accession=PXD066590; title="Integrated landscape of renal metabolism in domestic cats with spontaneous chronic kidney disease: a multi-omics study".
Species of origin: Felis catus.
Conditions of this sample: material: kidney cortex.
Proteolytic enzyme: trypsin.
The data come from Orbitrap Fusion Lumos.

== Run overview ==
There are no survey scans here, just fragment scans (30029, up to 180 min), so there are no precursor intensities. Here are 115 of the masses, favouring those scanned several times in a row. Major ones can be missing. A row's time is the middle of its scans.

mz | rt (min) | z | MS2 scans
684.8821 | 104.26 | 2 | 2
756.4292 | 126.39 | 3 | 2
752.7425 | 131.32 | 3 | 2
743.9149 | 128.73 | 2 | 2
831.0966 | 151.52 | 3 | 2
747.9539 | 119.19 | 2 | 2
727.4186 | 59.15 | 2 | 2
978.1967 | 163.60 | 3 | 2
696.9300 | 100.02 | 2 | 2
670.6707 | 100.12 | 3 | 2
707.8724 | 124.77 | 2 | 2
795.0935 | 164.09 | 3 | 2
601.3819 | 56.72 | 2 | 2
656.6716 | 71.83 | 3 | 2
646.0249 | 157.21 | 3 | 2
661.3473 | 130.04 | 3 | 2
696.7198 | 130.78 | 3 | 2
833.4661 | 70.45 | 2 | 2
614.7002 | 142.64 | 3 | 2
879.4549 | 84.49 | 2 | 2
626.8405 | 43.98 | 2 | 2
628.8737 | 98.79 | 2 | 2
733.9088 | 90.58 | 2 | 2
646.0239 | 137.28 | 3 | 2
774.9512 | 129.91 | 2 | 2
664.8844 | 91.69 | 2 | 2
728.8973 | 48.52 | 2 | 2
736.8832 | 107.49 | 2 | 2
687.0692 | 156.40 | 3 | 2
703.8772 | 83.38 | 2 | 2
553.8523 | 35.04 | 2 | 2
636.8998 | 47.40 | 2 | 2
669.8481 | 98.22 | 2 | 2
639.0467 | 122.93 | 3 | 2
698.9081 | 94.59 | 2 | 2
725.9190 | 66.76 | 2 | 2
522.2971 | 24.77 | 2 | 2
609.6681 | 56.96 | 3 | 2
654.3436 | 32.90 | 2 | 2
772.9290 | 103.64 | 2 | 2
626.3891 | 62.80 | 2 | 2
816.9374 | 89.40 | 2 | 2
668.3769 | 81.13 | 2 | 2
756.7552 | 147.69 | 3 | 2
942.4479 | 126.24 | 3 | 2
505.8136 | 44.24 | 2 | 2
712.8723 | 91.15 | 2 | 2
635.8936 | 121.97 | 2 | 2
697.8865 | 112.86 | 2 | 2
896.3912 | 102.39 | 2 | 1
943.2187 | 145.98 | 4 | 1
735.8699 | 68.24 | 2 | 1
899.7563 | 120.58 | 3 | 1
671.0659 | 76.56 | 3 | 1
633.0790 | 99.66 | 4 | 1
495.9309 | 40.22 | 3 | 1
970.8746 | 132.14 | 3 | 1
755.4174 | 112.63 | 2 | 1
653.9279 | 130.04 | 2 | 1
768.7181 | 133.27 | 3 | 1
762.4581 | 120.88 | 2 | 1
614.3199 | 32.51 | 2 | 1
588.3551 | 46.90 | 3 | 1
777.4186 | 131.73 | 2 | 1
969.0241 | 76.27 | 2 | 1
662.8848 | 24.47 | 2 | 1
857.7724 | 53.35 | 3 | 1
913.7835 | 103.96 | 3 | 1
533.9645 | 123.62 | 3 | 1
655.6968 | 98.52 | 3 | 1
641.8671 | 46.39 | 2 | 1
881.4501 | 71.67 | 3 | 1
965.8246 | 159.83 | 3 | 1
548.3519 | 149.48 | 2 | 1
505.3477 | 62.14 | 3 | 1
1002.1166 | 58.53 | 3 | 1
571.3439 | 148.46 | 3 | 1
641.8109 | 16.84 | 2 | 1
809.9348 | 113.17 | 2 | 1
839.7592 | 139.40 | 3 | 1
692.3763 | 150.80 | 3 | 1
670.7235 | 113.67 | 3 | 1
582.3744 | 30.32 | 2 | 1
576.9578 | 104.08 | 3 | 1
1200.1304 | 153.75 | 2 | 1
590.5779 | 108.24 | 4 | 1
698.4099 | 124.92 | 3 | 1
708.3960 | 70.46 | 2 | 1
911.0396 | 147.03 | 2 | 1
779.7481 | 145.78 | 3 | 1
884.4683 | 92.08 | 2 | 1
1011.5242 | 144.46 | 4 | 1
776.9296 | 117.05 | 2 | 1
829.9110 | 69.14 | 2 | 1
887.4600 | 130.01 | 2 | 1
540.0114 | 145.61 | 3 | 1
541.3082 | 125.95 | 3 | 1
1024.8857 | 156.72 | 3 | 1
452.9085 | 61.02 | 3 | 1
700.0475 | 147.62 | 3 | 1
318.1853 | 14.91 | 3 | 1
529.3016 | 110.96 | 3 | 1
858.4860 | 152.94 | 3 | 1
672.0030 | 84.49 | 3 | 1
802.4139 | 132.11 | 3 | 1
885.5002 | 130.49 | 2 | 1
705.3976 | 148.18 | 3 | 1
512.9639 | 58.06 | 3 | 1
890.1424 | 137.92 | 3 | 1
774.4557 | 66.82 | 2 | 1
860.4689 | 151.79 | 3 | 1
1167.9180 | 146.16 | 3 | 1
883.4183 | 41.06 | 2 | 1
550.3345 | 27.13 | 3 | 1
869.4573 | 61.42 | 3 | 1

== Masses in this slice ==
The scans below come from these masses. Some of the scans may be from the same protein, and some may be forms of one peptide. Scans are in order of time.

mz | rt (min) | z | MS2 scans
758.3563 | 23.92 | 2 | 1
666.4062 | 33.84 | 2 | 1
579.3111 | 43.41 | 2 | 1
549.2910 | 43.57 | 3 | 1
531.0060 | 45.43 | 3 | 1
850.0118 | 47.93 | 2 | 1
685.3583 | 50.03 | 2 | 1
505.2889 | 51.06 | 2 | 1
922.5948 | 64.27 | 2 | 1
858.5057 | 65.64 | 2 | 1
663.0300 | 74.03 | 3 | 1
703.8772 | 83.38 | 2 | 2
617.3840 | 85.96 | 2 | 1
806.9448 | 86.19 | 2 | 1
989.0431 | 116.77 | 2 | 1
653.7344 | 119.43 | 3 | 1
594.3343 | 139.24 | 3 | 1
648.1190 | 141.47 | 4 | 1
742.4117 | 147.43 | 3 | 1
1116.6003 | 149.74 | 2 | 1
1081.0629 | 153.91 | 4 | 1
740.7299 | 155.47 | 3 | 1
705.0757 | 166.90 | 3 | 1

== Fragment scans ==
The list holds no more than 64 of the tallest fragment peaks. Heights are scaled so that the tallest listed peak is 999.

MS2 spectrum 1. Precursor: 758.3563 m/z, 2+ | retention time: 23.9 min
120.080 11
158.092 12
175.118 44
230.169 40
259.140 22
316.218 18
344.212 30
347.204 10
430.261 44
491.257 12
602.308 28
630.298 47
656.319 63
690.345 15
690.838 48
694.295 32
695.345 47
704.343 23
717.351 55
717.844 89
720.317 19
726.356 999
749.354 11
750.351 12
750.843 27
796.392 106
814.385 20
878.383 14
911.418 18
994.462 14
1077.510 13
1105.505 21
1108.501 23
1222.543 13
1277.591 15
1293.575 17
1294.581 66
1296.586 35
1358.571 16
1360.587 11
Peak labels: 175.118: y1 +R, 347.204: y3 +AT, 491.257: y5 +GS, 695.345: y7 +GF, 796.392: y8 +T, 911.418: y9 +D, 344.212: b1 +[TMT6plex]-N, 720.317: b4 +NM[Oxidation]D, 878.383: b6 +TG, 158.092: y1-NH3, 259.140: y2-NH3, 994.462: y10-CH4SO, 1108.501: y11-CH4SO, 656.319: b4-CH4SO, 814.385: b6-CH4SO, 1105.505: b9-CH4SO, 1222.543: b10-H2O, 1277.591: b11-CH4SO, 316.218: a1, 430.261: a2, 726.356: prec-CH4SO++, 749.354: prec-H2O++, 120.080: Imm-F, 230.169: whole tag
Best candidate: [TMT6plex]-NNM[Oxidation]DTGFGSATR, probability 99%

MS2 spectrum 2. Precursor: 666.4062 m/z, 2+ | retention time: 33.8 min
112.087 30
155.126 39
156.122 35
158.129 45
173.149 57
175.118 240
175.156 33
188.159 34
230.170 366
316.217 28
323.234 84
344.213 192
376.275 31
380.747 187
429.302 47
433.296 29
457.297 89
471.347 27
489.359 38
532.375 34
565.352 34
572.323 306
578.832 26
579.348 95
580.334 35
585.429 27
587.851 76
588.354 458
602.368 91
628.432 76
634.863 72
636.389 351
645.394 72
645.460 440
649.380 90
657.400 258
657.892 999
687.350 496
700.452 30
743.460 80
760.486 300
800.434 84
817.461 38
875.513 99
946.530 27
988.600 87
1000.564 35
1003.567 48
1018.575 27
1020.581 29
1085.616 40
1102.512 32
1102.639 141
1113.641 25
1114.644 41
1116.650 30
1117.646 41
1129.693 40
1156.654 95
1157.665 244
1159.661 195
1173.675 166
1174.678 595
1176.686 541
Peak labels: 376.275: y1 +K[TMT6plex], 532.375: y2 +R, 645.460: y3 +L, 760.486: y4 +D, 380.747: y4++, 875.513: y5 +N[Deamidated], 988.600: y6 +L, 344.213: b1 +[TMT6plex]-N, 457.297: b2 +L, 572.323: b3 +N[Deamidated], 687.350: b4 +D, 800.434: b5 +L, 628.432: y3-NH3, 743.460: y4-NH3, 316.217: a1, 429.302: a2, 657.400: prec-H2O++, 657.892: prec-NH3++, 112.087: Imm-R-NH3, 230.170: whole tag
Best candidate: [TMT6plex]-NLN[Deamidated]DLRK[TMT6plex], probability 99%

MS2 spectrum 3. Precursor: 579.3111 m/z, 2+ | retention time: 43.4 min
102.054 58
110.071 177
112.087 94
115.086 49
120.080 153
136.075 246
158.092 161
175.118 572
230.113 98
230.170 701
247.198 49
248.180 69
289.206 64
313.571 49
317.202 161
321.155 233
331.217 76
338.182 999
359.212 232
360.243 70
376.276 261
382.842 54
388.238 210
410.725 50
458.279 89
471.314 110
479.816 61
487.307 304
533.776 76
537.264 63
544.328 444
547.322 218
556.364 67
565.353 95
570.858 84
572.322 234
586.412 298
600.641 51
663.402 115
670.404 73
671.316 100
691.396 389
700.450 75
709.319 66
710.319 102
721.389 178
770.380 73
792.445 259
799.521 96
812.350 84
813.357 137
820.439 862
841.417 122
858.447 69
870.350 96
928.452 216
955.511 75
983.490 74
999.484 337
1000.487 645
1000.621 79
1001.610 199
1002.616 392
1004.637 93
Peak labels: 175.118: y1 +R, 338.182: y2 +Y, 671.316: y5 +GFE, 770.380: y6 +V, 841.417: y7 +A, 317.202: b1 +[TMT6plex]-S, 388.238: b2 +A, 487.307: b3 +V, 544.328: b4 +G, 691.396: b5 +F, 820.439: b6 +E, 158.092: y1-NH3, 321.155: y2-NH3, 289.206: a1, 360.243: a2, 663.402: a5, 792.445: a6, 102.054: Imm-E, 112.087: Imm-R-NH3, 120.080: Imm-F, 136.075: Imm-Y, 230.170: whole tag
Best candidate: [TMT6plex]-SAVGFEYR, probability 99%

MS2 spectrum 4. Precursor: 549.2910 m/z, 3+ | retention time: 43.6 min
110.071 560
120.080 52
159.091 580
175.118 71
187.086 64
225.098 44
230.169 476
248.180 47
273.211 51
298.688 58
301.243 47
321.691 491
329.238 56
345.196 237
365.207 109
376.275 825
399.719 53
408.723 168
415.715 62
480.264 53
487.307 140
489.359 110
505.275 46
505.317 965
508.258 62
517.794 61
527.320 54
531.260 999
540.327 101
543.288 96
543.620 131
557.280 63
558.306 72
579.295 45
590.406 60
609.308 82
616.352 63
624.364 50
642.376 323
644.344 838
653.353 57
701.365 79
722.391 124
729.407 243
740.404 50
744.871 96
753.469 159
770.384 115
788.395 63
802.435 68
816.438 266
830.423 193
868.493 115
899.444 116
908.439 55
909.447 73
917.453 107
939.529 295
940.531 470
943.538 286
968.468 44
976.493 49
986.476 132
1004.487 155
Peak labels: 376.275: y1 +K[TMT6plex], 505.317: y2 +E, 642.376: y3 +H, 321.691: y3++, 729.407: y4 +S, 365.207: y4++, 816.438: y5 +S, 408.723: y5++, 558.306: y7++ +LW, 345.196: b1 +[TMT6plex]-D, 531.260: b3 +AD, 644.344: b4 +L, 830.423: b5 +W, 917.453: b6 +S, 1004.487: b7 +S, 487.307: y2-H2O, 624.364: y3-H2O, 399.719: y5-H2O++, 899.444: b6-H2O, 986.476: b7-H2O, 616.352: a4, 976.493: a7, 543.288: prec-H2O+++, 225.098: int(SH), 110.071: Imm-H, 159.091: Imm-W, 230.169: whole tag, 543.620: prec-H2O+++ M+1
Best candidate: [TMT6plex]-DADLWSSHEK[TMT6plex], probability 99%

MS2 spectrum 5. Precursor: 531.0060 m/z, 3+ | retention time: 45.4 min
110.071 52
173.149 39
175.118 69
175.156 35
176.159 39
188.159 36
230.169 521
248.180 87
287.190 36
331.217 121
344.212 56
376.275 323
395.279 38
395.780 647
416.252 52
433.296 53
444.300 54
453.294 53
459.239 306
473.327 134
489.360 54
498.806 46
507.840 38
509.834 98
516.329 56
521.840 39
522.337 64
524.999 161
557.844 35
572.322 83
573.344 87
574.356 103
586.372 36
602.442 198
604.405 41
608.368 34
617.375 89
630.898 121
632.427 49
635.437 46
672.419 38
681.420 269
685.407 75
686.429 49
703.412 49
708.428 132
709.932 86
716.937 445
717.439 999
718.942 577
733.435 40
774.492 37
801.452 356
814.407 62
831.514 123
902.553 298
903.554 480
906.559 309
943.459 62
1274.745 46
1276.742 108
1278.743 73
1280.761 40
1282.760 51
Peak labels: 376.275: y1 +K[TMT6plex], 395.780: y3++ +GK[TMT6plex], 453.294: y4++ +D, 509.834: y5++ +L, 574.356: y6++ +E, 630.898: y7++ +I, 331.217: b1 +[TMT6plex]-T, 444.300: b2 +I, 573.344: b3 +E, 686.429: b4 +L, 801.452: b5 +D, 608.368: b7++ +GK[TMT6plex], 524.999: prec-H2O+++, 230.169: whole tag
Best candidate: [TMT6plex]-TIELDGK[TMT6plex]K[TMT6plex], probability 98%

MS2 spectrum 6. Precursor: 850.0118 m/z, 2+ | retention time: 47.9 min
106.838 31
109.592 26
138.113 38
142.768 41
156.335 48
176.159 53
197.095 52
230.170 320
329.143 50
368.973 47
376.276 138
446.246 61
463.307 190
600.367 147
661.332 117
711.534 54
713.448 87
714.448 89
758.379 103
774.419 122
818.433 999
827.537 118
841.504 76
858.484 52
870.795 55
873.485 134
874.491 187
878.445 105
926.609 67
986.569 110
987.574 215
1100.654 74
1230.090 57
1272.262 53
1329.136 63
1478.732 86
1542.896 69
Peak labels: 376.276: y1 +K[TMT6plex], 463.307: y2 +S, 600.367: y3 +H, 713.448: y4 +I, 446.246: b2 +[TMT6plex]-ES, 661.332: b4 +TN, 774.419: b5 +I, 873.485: b6 +V, 986.569: b7 +I, 841.504: prec-NH3++, 230.170: whole tag
Best candidate: [TMT6plex]-ESTNIVIIHSK[TMT6plex], probability 99%

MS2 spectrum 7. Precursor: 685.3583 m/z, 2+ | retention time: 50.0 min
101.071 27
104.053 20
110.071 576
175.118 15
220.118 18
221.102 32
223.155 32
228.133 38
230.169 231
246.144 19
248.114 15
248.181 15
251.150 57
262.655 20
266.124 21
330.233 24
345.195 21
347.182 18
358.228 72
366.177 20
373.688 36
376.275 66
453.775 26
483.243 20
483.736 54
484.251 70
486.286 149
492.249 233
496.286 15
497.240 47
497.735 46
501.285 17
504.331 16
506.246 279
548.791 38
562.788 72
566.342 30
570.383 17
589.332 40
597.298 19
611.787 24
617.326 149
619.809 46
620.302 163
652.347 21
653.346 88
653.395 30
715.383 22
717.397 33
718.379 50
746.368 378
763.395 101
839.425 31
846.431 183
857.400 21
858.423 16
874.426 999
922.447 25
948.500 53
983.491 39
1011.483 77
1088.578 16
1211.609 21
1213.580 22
Peak labels: 246.144: y2 +NL, 496.286: y4 +HL, 358.228: b1 +[TMT6plex]-Q, 486.286: b2 +Q, 617.326: b3 +M, 746.368: b4 +E, 874.426: b5 +Q, 1011.483: b6 +H, 506.246: b6++, 562.788: b7++ +L, 619.809: b8++ +N, 228.133: y2-H2O, 857.400: b5-NH3, 497.240: b6-H2O++, 497.735: b6-NH3++, 330.233: a1, 589.332: a3, 846.431: a5, 983.491: a6, 223.155: int(HL-CO), 251.150: int(HL), 266.124: int(QH), 101.071: Imm-Q, 104.053: Imm-M, 110.071: Imm-H, 230.169: whole tag
Best candidate: [TMT6plex]-QQMEQHLNL, probability 99%

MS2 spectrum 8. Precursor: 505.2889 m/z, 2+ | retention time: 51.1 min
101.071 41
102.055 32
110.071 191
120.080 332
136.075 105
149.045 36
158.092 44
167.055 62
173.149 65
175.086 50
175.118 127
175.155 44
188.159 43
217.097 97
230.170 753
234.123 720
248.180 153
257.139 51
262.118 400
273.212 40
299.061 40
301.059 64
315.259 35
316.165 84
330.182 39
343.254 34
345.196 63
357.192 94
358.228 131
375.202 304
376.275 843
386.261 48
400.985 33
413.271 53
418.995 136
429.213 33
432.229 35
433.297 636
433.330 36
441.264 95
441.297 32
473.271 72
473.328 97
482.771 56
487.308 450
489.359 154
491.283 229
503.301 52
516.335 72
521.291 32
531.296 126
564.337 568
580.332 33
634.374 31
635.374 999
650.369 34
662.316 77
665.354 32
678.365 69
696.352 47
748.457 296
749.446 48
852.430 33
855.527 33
Peak labels: 376.275: y1 +K[TMT6plex], 433.297: y2 +G, 564.337: y3 +M, 635.374: y4 +A, 748.457: y5 +I, 262.118: b2 +NF, 375.202: b3 +I, 357.192: b3-H2O, 429.213: b4-NH3, 234.123: a2, 120.080: Imm-F, 230.170: whole tag
Best candidate: NFIAMGK[TMT6plex], probability 98%

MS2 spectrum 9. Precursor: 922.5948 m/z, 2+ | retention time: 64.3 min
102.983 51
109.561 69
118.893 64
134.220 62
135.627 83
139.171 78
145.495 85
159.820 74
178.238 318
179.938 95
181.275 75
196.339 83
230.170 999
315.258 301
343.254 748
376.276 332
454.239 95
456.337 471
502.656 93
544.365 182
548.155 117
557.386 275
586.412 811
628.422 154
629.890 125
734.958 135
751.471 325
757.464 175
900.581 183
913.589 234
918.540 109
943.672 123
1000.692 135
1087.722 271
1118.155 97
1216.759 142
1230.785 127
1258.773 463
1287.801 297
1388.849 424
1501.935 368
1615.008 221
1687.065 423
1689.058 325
Peak labels: 376.276: y1 +K[TMT6plex], 586.412: y3 +PL, 943.672: y4 +K[TMT6plex], 1000.692: y5 +G, 1087.722: y6 +S, 544.365: y6++, 1216.759: y7 +E, 1287.801: y8 +A, 1388.849: y9 +T, 1501.935: y10 +I, 751.471: y10++, 343.254: b1 +[TMT6plex]-I, 456.337: b2 +I, 557.386: b3 +T, 628.422: b4 +A, 757.464: b5 +E, 1258.773: b8 +SGK[TMT6plex], 629.890: b8++, 734.958: b10++ +PL, 315.258: a1, 1230.785: a8, 913.589: prec-H2O++, 230.170: whole tag
Best candidate: [TMT6plex]-IITAESGK[TMT6plex]PLK[TMT6plex], probability 99%

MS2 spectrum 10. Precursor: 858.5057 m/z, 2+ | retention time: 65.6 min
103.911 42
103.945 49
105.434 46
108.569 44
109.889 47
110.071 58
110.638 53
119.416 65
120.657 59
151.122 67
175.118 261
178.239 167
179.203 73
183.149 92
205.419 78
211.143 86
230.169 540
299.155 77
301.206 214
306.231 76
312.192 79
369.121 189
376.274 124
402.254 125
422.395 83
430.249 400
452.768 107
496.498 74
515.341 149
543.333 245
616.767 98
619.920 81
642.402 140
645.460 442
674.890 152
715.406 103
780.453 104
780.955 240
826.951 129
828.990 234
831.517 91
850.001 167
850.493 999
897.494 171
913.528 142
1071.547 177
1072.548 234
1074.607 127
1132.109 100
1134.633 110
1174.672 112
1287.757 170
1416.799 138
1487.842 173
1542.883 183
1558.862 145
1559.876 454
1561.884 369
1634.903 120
Peak labels: 175.118: y1 +R, 645.460: y3 +K[TMT6plex]L, 831.517: y5 +AD, 1074.607: y7 +NE, 301.206: b1 +[TMT6plex]-A, 430.249: b2 +E, 543.333: b3 +L, 642.402: b4 +V, 1071.547: b8, 402.254: a2, 515.341: a3, 230.169: whole tag, 1072.548: b8 M+1
Best candidate: [TMT6plex]-AELVNEADK[TMT6plex]LR, probability 99%

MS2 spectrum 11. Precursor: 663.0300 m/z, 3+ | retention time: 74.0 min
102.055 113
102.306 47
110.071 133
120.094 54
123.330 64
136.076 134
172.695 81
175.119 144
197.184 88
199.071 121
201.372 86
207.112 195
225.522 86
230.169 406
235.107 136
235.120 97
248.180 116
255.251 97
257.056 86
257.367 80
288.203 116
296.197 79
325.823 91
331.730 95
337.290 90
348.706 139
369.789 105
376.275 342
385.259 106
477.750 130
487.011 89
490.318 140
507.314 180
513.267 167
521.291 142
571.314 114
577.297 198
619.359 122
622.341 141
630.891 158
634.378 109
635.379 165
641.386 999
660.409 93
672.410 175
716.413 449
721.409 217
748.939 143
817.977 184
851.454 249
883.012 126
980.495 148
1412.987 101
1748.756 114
Peak labels: 376.275: y1 +K[TMT6plex], 507.314: y2 +M, 622.341: y3 +D, 721.409: y4 +V, 477.750: b6++, 513.267: b7++ +A, 577.297: b8++ +Q, 102.055: Imm-E, 110.071: Imm-H, 230.169: whole tag
Best candidate: [TMT6plex]-IM[Oxidation]PHTEAQIVDMK[TMT6plex], probability 99%

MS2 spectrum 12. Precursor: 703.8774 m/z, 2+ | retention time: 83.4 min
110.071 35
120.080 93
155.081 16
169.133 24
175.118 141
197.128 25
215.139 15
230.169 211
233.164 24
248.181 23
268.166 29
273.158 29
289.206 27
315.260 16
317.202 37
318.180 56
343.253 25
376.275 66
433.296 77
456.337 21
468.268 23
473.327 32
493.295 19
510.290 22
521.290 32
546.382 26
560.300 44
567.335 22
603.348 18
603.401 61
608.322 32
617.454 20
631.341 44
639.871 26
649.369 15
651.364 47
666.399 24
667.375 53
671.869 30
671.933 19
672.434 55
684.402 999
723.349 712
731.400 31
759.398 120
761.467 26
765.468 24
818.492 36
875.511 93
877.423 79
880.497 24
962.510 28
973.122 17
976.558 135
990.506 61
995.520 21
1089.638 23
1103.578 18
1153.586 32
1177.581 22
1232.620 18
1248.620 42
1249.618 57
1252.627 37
Peak labels: 175.118: y1 +R, 684.402: y6, 317.202: b1 +[TMT6plex]-S, 521.290: b3 +GF, 608.322: b4 +S, 723.349: b5 +D, 877.423: b7 +PG, 990.506: b8 +L, 667.375: y6-NH3, 289.206: a1, 493.295: a3, 962.510: a8, 155.081: int(PG), 268.166: int(PGL), 510.290: int(PGLLE), 120.080: Imm-F, 230.169: whole tag
Best candidate: [TMT6plex]-SGFSDPGLLER, probability 99%

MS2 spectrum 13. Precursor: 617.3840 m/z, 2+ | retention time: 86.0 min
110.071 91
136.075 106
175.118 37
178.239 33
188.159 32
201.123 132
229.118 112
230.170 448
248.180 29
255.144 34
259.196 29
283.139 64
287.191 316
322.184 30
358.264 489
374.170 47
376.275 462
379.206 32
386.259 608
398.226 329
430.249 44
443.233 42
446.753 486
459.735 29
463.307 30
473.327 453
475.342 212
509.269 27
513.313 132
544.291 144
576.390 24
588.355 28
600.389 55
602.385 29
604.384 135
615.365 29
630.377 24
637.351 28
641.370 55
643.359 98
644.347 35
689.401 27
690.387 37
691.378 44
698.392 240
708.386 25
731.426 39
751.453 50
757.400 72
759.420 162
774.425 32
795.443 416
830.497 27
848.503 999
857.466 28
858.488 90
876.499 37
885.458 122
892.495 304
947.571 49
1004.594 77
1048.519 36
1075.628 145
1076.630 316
Peak labels: 376.275: y1 +K[TMT6plex], 475.342: y2 +V, 604.384: y3 +E, 751.453: y4 +F, 848.503: y5 +P, 947.571: y6 +V, 287.191: b1 +[TMT6plex]-G, 386.259: b2 +V, 630.377: b4 +PF, 759.420: b5 +E, 858.488: b6 +V, 830.497: y5-H2O, 259.196: a1, 358.264: a2, 602.385: a4, 731.426: a5, 201.123: int(EV-CO), 229.118: int(EV), 374.170: int(PFE), 230.170: whole tag
Best candidate: [TMT6plex]-GVPFEVK[TMT6plex], probability 99%

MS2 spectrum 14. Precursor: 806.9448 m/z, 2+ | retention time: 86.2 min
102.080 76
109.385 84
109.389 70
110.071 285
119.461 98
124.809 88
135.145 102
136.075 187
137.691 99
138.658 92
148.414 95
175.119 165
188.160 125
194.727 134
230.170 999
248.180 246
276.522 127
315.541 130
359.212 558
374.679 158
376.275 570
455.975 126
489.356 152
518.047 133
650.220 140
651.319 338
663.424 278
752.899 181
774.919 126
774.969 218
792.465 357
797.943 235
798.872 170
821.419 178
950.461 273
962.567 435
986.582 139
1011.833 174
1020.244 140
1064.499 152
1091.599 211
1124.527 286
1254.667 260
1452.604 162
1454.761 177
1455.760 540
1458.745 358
Peak labels: 376.275: y1 +K[TMT6plex], 489.356: y2 +L, 663.424: y4 +SS, 792.465: y5 +E, 962.567: y7 +GL, 1091.599: y8 +E, 1254.667: y9 +Y, 359.212: b1 +[TMT6plex]-E, 651.319: b3 +YE, 821.419: b5 +GL, 950.461: b6 +E, 1124.527: b8 +SS, 797.943: prec-H2O++, 136.075: Imm-Y, 230.170: whole tag
Best candidate: [TMT6plex]-EYEGLESSLK[TMT6plex], probability 99%

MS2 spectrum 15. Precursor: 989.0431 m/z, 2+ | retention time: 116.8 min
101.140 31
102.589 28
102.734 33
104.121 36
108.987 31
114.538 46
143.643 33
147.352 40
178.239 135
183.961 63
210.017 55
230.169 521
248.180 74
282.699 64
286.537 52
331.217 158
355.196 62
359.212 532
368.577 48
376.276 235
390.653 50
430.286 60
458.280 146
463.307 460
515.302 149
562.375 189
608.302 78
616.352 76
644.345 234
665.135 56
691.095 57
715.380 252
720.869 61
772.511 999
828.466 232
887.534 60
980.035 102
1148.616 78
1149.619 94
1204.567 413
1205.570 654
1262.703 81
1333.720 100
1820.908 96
Peak labels: 376.276: y1 +K[TMT6plex], 463.307: y2 +S, 562.375: y3 +V, 772.511: y5 +PL, 887.534: y6 +D, 1148.616: y8 +C[Carbamidomethyl]T, 359.212: b1 +[TMT6plex]-E, 458.280: b2 +V, 515.302: b3 +G, 644.345: b4 +E, 715.380: b5 +A, 828.466: b6 +L, 1204.567: b9 +C[Carbamidomethyl]TD, 331.217: a1, 430.286: a2, 616.352: a4, 980.035: prec-NH3++, 230.169: whole tag, 1149.619: y8 M+1, 1205.570: b9 M+1
Best candidate: [TMT6plex]-EVGEALC[Carbamidomethyl]TDPLVSK[TMT6plex] with an M+1 precursor, probability 99%

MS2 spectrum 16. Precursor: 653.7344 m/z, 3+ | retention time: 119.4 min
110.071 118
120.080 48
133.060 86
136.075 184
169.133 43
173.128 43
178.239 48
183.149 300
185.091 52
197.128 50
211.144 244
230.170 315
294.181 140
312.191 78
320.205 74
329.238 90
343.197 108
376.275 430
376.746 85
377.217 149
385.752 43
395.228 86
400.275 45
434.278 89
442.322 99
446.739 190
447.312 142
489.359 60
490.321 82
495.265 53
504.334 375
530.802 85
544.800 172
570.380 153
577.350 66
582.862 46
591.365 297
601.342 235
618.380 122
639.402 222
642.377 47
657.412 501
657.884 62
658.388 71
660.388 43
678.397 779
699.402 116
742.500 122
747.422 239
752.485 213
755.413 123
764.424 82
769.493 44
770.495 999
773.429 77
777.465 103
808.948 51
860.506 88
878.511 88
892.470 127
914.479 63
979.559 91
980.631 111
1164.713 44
Peak labels: 376.275: y1 +K[TMT6plex], 447.312: y2 +A, 504.334: y3 +G, 591.365: y4 +S, 678.397: y5 +S, 777.465: y6 +V, 878.511: y7 +T, 979.559: y8 +T, 329.238: b1 +[TMT6plex]-V, 442.322: b2 +I, 570.380: b3 +Q, 657.412: b4 +S, 770.495: b5 +I, 980.631: b7 +PI, 660.388: y5-H2O, 860.506: y7-H2O, 639.402: b4-H2O, 752.485: b5-H2O, 1164.713: b9-H2O, 742.500: a5, 183.149: int(IP-CO), 211.144: int(IP), 294.181: int(PIT-H2O), 312.191: int(PIT), 230.170: whole tag
Best candidate: [TMT6plex]-VIQSIPITTVSSGAK[TMT6plex], probability 99%

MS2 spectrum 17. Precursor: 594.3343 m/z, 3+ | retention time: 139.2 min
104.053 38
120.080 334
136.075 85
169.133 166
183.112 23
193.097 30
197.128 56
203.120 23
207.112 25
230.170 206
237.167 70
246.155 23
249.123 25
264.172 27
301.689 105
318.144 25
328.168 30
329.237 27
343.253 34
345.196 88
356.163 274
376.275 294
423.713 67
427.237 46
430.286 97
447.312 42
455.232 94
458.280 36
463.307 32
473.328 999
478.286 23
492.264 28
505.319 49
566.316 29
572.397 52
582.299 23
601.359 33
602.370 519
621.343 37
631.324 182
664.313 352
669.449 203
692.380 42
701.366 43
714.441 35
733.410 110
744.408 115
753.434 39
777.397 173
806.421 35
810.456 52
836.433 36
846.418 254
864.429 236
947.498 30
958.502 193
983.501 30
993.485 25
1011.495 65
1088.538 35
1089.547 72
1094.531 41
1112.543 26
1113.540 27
Peak labels: 376.275: y1 +K[TMT6plex], 473.328: y2 +P, 237.167: y2++, 572.397: y3 +V, 669.449: y4 +P, 345.196: b1 +[TMT6plex]-D, 492.264: b2 +F, 664.313: b4 +GD, 777.397: b5 +L, 864.429: b6 +S, 1011.495: b7 +F, 1112.543: b8 +T, 846.418: b6-H2O, 993.485: b7-H2O, 1094.531: b8-H2O, 836.433: a6, 983.501: a7, 169.133: int(PV-CO), 197.128: int(PV), 249.123: int(FT), 120.080: Imm-F, 230.170: whole tag, 1113.540: b8 M+1
Best candidate: [TMT6plex]-DFGDLSFTPVPK[TMT6plex], probability 99%

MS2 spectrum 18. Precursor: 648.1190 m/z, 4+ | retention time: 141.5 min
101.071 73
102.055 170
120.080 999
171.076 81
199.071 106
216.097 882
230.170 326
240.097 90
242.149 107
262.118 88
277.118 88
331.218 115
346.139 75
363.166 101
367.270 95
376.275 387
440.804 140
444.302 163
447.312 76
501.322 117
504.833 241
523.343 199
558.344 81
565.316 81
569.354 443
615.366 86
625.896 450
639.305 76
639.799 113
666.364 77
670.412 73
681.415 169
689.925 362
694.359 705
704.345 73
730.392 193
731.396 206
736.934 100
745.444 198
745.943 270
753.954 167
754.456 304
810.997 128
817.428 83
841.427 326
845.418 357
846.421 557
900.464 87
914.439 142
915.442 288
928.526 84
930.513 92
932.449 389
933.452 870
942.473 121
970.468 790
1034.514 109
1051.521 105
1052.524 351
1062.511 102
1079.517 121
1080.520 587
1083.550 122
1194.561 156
Peak labels: 376.275: y1 +K[TMT6plex], 367.270: y2++ +K[TMT6plex], 440.804: y3++ +F, 504.833: y4++ +Q, 569.354: y5++ +E, 625.896: y6++ +L, 689.925: y7++ +Q, 753.954: y8++ +Q, 565.316: b3 +[TMT6plex]-FST, 694.359: b4 +E, 841.427: b5 +F, 970.468: b6 +E, 1083.550: b7 +L, 681.415: y7-NH3++, 745.444: y8-NH3++, 666.364: a4, 942.473: a6, 101.071: Imm-Q, 102.055: Imm-E, 120.080: Imm-F, 230.170: whole tag, 745.943: y8-NH3++ M+1, 754.456: y8++ M+1
Best candidate: [TMT6plex]-FSTEFELQQLEQFK[TMT6plex]K[TMT6plex], probability 99%

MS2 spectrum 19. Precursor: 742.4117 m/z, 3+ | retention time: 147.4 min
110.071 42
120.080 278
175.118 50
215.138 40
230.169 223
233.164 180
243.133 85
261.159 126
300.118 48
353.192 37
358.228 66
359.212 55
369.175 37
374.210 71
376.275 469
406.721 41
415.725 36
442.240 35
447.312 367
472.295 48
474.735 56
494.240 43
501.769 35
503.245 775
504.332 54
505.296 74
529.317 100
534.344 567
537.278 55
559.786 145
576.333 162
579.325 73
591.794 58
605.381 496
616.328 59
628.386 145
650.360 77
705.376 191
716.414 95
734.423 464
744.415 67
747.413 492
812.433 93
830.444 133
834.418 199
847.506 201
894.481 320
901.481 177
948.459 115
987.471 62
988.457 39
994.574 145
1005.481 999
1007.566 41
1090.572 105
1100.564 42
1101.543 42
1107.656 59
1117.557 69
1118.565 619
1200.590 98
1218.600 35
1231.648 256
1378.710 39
Peak labels: 376.275: y1 +K[TMT6plex], 447.312: y2 +A, 534.344: y3 +S, 605.381: y4 +A, 734.423: y5 +E, 847.506: y6 +L, 994.574: y7 +F, 1107.656: y8 +L, 358.228: b1 +[TMT6plex]-Q, 505.296: b2 +F, 576.333: b3 +A, 705.376: b4 +E, 834.418: b5 +E, 948.459: b6 +N, 1005.481: b7 +G, 1118.565: b8 +L, 1231.648: b9 +L, 1378.710: b10 +F, 716.414: y5-H2O, 987.471: b7-H2O, 988.457: b7-NH3, 1100.564: b8-H2O, 1101.543: b8-NH3, 1090.572: a8, 215.138: int(LE-CO), 233.164: int(LF-CO), 243.133: int(LE), 261.159: int(LF), 120.080: Imm-F, 230.169: whole tag
Best candidate: [TMT6plex]-QFAEENGLLFLEASAK[TMT6plex], probability 99%

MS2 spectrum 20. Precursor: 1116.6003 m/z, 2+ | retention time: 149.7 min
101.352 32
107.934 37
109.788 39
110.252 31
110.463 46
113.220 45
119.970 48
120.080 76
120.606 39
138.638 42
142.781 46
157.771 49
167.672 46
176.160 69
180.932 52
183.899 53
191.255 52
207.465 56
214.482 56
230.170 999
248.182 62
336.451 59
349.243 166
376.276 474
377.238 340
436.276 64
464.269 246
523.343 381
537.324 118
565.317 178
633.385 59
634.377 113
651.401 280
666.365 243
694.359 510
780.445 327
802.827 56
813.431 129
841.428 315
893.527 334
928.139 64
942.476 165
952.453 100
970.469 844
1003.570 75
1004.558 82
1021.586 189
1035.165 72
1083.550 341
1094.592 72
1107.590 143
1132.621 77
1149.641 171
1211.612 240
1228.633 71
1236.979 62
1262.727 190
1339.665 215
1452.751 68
Against scan 18, the neutral mass is about 357.26 Da lighter. Shared peaks include scan 18's b3, b4, b5, b6, b7 and y1.
Peak labels: 376.276: y1 +K[TMT6plex], 523.343: y2 +F, 651.401: y3 +Q, 780.445: y4 +E, 893.527: y5 +L, 1021.586: y6 +Q, 1149.641: y7 +Q, 1262.727: y8 +L, 377.238: b1 +[TMT6plex]-F, 464.269: b2 +S, 565.317: b3 +T, 694.359: b4 +E, 841.428: b5 +F, 970.469: b6 +E, 1083.550: b7 +L, 1211.612: b8 +Q, 1339.665: b9 +Q, 1452.751: b10 +L, 634.377: y3-NH3, 1003.570: y6-H2O, 1004.558: y6-NH3, 1132.621: y7-NH3, 952.453: b6-H2O, 349.243: a1, 436.276: a2, 537.324: a3, 666.365: a4, 813.431: a5, 942.476: a6, 1107.590: prec-H2O++, 120.080: Imm-F, 230.170: whole tag
Best candidate: [TMT6plex]-FSTEFELQQLEQFK[TMT6plex], probability 99%

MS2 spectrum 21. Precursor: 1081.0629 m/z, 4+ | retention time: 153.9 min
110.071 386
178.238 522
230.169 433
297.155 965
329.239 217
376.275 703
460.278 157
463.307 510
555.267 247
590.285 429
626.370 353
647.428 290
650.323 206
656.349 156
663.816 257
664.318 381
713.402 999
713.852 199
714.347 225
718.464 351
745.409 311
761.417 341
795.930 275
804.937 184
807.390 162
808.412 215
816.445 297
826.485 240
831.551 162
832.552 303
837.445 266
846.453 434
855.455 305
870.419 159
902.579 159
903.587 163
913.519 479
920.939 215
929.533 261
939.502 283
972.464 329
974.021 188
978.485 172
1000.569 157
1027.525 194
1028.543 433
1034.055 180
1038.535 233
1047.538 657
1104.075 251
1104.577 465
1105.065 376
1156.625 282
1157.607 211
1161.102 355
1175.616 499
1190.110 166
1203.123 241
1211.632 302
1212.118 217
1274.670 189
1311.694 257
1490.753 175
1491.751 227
Peak labels: 376.275: y1 +K[TMT6plex], 463.307: y2 +S, 626.370: y3 +Y, 713.402: y4 +S, 826.485: y5 +I, 913.519: y6 +S, 1028.543: y7 +D, 1175.616: y8 +F, 1274.670: y9 +V, 1490.753: y11 +SE, 329.239: b1 +[TMT6plex]-V, 460.278: b2 +M, 745.409: b5 +AVD, 816.445: b6 +A, 929.533: b7 +L, 1000.569: b8 +A, 1311.694: b11 +SSH, 656.349: b11++, 761.417: b13++ +PL, 804.937: b14++ +S, 855.455: b15++ +T, 939.502: b17++ +PA, 1047.538: b19++ +SE, 1104.075: b20++ +I, 1161.102: b21++ +N, 1211.632: b22++ +T, 1157.607: y8-H2O, 1156.625: b10-H2O, 795.930: b14-H2O++, 846.453: b15-H2O++, 974.021: b18-H2O++, 1038.535: b19-H2O++, 1203.123: b22-NH3++, 297.155: int(PAQ), 110.071: Imm-H, 230.169: whole tag, 1104.577: b20++ M+1, 1491.751: y11 M+1
Best candidate: [TMT6plex]-VMAVDALASSHPLSTPASEINTPAQISEVFDSISYSK[TMT6plex], probability 99%

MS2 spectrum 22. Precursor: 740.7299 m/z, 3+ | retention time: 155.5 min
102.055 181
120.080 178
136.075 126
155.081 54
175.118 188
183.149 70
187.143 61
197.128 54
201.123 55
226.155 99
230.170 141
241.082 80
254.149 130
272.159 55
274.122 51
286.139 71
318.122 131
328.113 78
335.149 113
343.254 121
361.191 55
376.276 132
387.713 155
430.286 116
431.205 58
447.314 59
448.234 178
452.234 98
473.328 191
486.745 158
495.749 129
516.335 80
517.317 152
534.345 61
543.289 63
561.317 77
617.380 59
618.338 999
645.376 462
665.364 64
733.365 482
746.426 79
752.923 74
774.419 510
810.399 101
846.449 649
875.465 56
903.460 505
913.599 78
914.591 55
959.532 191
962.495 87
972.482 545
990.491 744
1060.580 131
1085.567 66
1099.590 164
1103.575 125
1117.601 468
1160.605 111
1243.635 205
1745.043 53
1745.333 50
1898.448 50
Peak labels: 175.118: y1 +R, 335.149: y2 +C[Carbamidomethyl], 448.234: y3 +I, 561.317: y4 +I, 618.338: y5 +G, 733.365: y6 +D, 846.449: y7 +L, 959.532: y8 +L, 1060.580: y9 +T, 1117.601: y10 +G, 343.254: b1 +[TMT6plex]-L, 430.286: b2 +S, 517.317: b3 +S, 645.376: b4 +Q, 774.419: b5 +E, 903.460: b6 +E, 990.491: b7 +S, 1103.575: b8 +I, 1160.605: b9 +G, 318.122: y2-NH3, 431.205: y3-NH3, 1099.590: y10-H2O, 972.482: b7-H2O, 1085.567: b8-H2O, 1243.635: b10-H2O, 617.380: a4, 746.426: a5, 875.465: a6, 962.495: a7, 201.123: int(SI), 254.149: int(IGT-H2O), 272.159: int(IGT), 274.122: int(IC[Carbamidomethyl]), 286.139: int(LDG), 102.055: Imm-E, 230.170: whole tag
Best candidate: [TMT6plex]-LSSQEESIGTLLDGIIC[Carbamidomethyl]R, probability 99%

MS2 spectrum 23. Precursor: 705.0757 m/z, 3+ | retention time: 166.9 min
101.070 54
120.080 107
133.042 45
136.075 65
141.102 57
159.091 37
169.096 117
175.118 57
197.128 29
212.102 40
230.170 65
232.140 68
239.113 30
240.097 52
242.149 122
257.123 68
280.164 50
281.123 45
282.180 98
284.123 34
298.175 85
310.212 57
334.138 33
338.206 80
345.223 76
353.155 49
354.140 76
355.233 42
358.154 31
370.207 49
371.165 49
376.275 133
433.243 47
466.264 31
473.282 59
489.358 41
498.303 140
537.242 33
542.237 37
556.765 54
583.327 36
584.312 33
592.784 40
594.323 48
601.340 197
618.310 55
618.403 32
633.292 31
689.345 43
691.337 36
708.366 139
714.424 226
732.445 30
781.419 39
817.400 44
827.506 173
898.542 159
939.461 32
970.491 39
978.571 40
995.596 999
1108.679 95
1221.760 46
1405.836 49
Peak labels: 175.118: y1 +R, 345.223: y3 +GL, 257.123: b4, 370.207: b5 +I, 239.113: b4-H2O, 732.445: b12-H2O++, 101.070: a2, 212.102: int(PGG), 242.149: int(AGI), 230.170: whole tag
Best candidate: GAAGIPGGK[TMT6plex]GEK[TMT6plex]GETGLR, probability 70%

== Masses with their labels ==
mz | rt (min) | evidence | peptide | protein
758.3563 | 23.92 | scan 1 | [TMT6plex]-NNM[Oxidation]DTGFGSATR | ANPEP
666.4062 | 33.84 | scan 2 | [TMT6plex]-NLN[Deamidated]DLRK[TMT6plex] | MIA2
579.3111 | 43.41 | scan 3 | [TMT6plex]-SAVGFEYR | CTTN
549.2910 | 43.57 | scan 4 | [TMT6plex]-DADLWSSHEK[TMT6plex] | SHMT1
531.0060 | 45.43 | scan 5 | [TMT6plex]-TIELDGK[TMT6plex]K[TMT6plex] | RAB8A
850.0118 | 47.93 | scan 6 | [TMT6plex]-ESTNIVIIHSK[TMT6plex] | ANPEP
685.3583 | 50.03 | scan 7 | [TMT6plex]-QQMEQHLNL | ACSF2
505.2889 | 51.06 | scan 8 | NFIAMGK[TMT6plex] | BAIAP2
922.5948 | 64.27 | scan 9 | [TMT6plex]-IITAESGK[TMT6plex]PLK[TMT6plex] | ALDH5A1
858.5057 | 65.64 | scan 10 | [TMT6plex]-AELVNEADK[TMT6plex]LR | ANPEP
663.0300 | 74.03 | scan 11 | [TMT6plex]-IM[Oxidation]PHTEAQIVDMK[TMT6plex] | ACSF2
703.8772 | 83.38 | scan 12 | [TMT6plex]-SGFSDPGLLER | SAMHD1
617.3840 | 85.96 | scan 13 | [TMT6plex]-GVPFEVK[TMT6plex] | AIMP1
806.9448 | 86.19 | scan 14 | [TMT6plex]-EYEGLESSLK[TMT6plex] | MIA2
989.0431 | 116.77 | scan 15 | [TMT6plex]-EVGEALC[Carbamidomethyl]TDPLVSK[TMT6plex] with an M+1 precursor | ALDH5A1
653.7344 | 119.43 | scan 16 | [TMT6plex]-VIQSIPITTVSSGAK[TMT6plex] | AIMP1
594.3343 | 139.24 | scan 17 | [TMT6plex]-DFGDLSFTPVPK[TMT6plex] | ARG2
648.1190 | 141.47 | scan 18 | [TMT6plex]-FSTEFELQQLEQFK[TMT6plex]K[TMT6plex] | ANPEP
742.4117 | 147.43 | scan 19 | [TMT6plex]-QFAEENGLLFLEASAK[TMT6plex] | Ras-related protein Rab-14 (A0ABI7X389)
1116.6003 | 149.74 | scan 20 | [TMT6plex]-FSTEFELQQLEQFK[TMT6plex] | ANPEP
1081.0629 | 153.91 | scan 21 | [TMT6plex]-VMAVDALASSHPLSTPASEINTPAQISEVFDSISYSK[TMT6plex] | ANPEP
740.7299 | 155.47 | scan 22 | [TMT6plex]-LSSQEESIGTLLDGIIC[Carbamidomethyl]R | TPRKB
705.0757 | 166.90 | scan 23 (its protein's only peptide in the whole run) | GAAGIPGGK[TMT6plex]GEK[TMT6plex]GETGLR (uncertain) | COL1A2, if the peptide is right (rests on one peptide)

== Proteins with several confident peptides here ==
- Scans 1, 6, 10, 18, 20 and 21: 6 peptides of Aminopeptidase N (ANPEP, P79171). These scans cover residues 113-123, 442-478, 820-830 and 910-936 of its 967 residues.
- Scans 2 and 14: 2 peptides of SH3 domain-containing protein (MIA2, A0ABI7WZ61). These scans cover residues 701-710 and 1075-1081 of its 1406 residues.
- Scans 7 and 11: 2 peptides of Medium-chain acyl-CoA ligase ACSF2, mitochondrial (ACSF2, A0ABI8ACU1). These scans cover residues 436-448 and 607-615 of its 615 residues.
- Scans 9 and 15: 2 peptides of Succinate-semialdehyde dehydrogenase (ALDH5A1, A0ABI7ZDB1). These scans cover residues 129-139 and 254-267 of its 523 residues.
- Scans 13 and 16: 2 peptides of tRNA-binding domain-containing protein (AIMP1, A0ABI7ZJ97). These scans cover residues 105-119 and 296-302 of its 318 residues.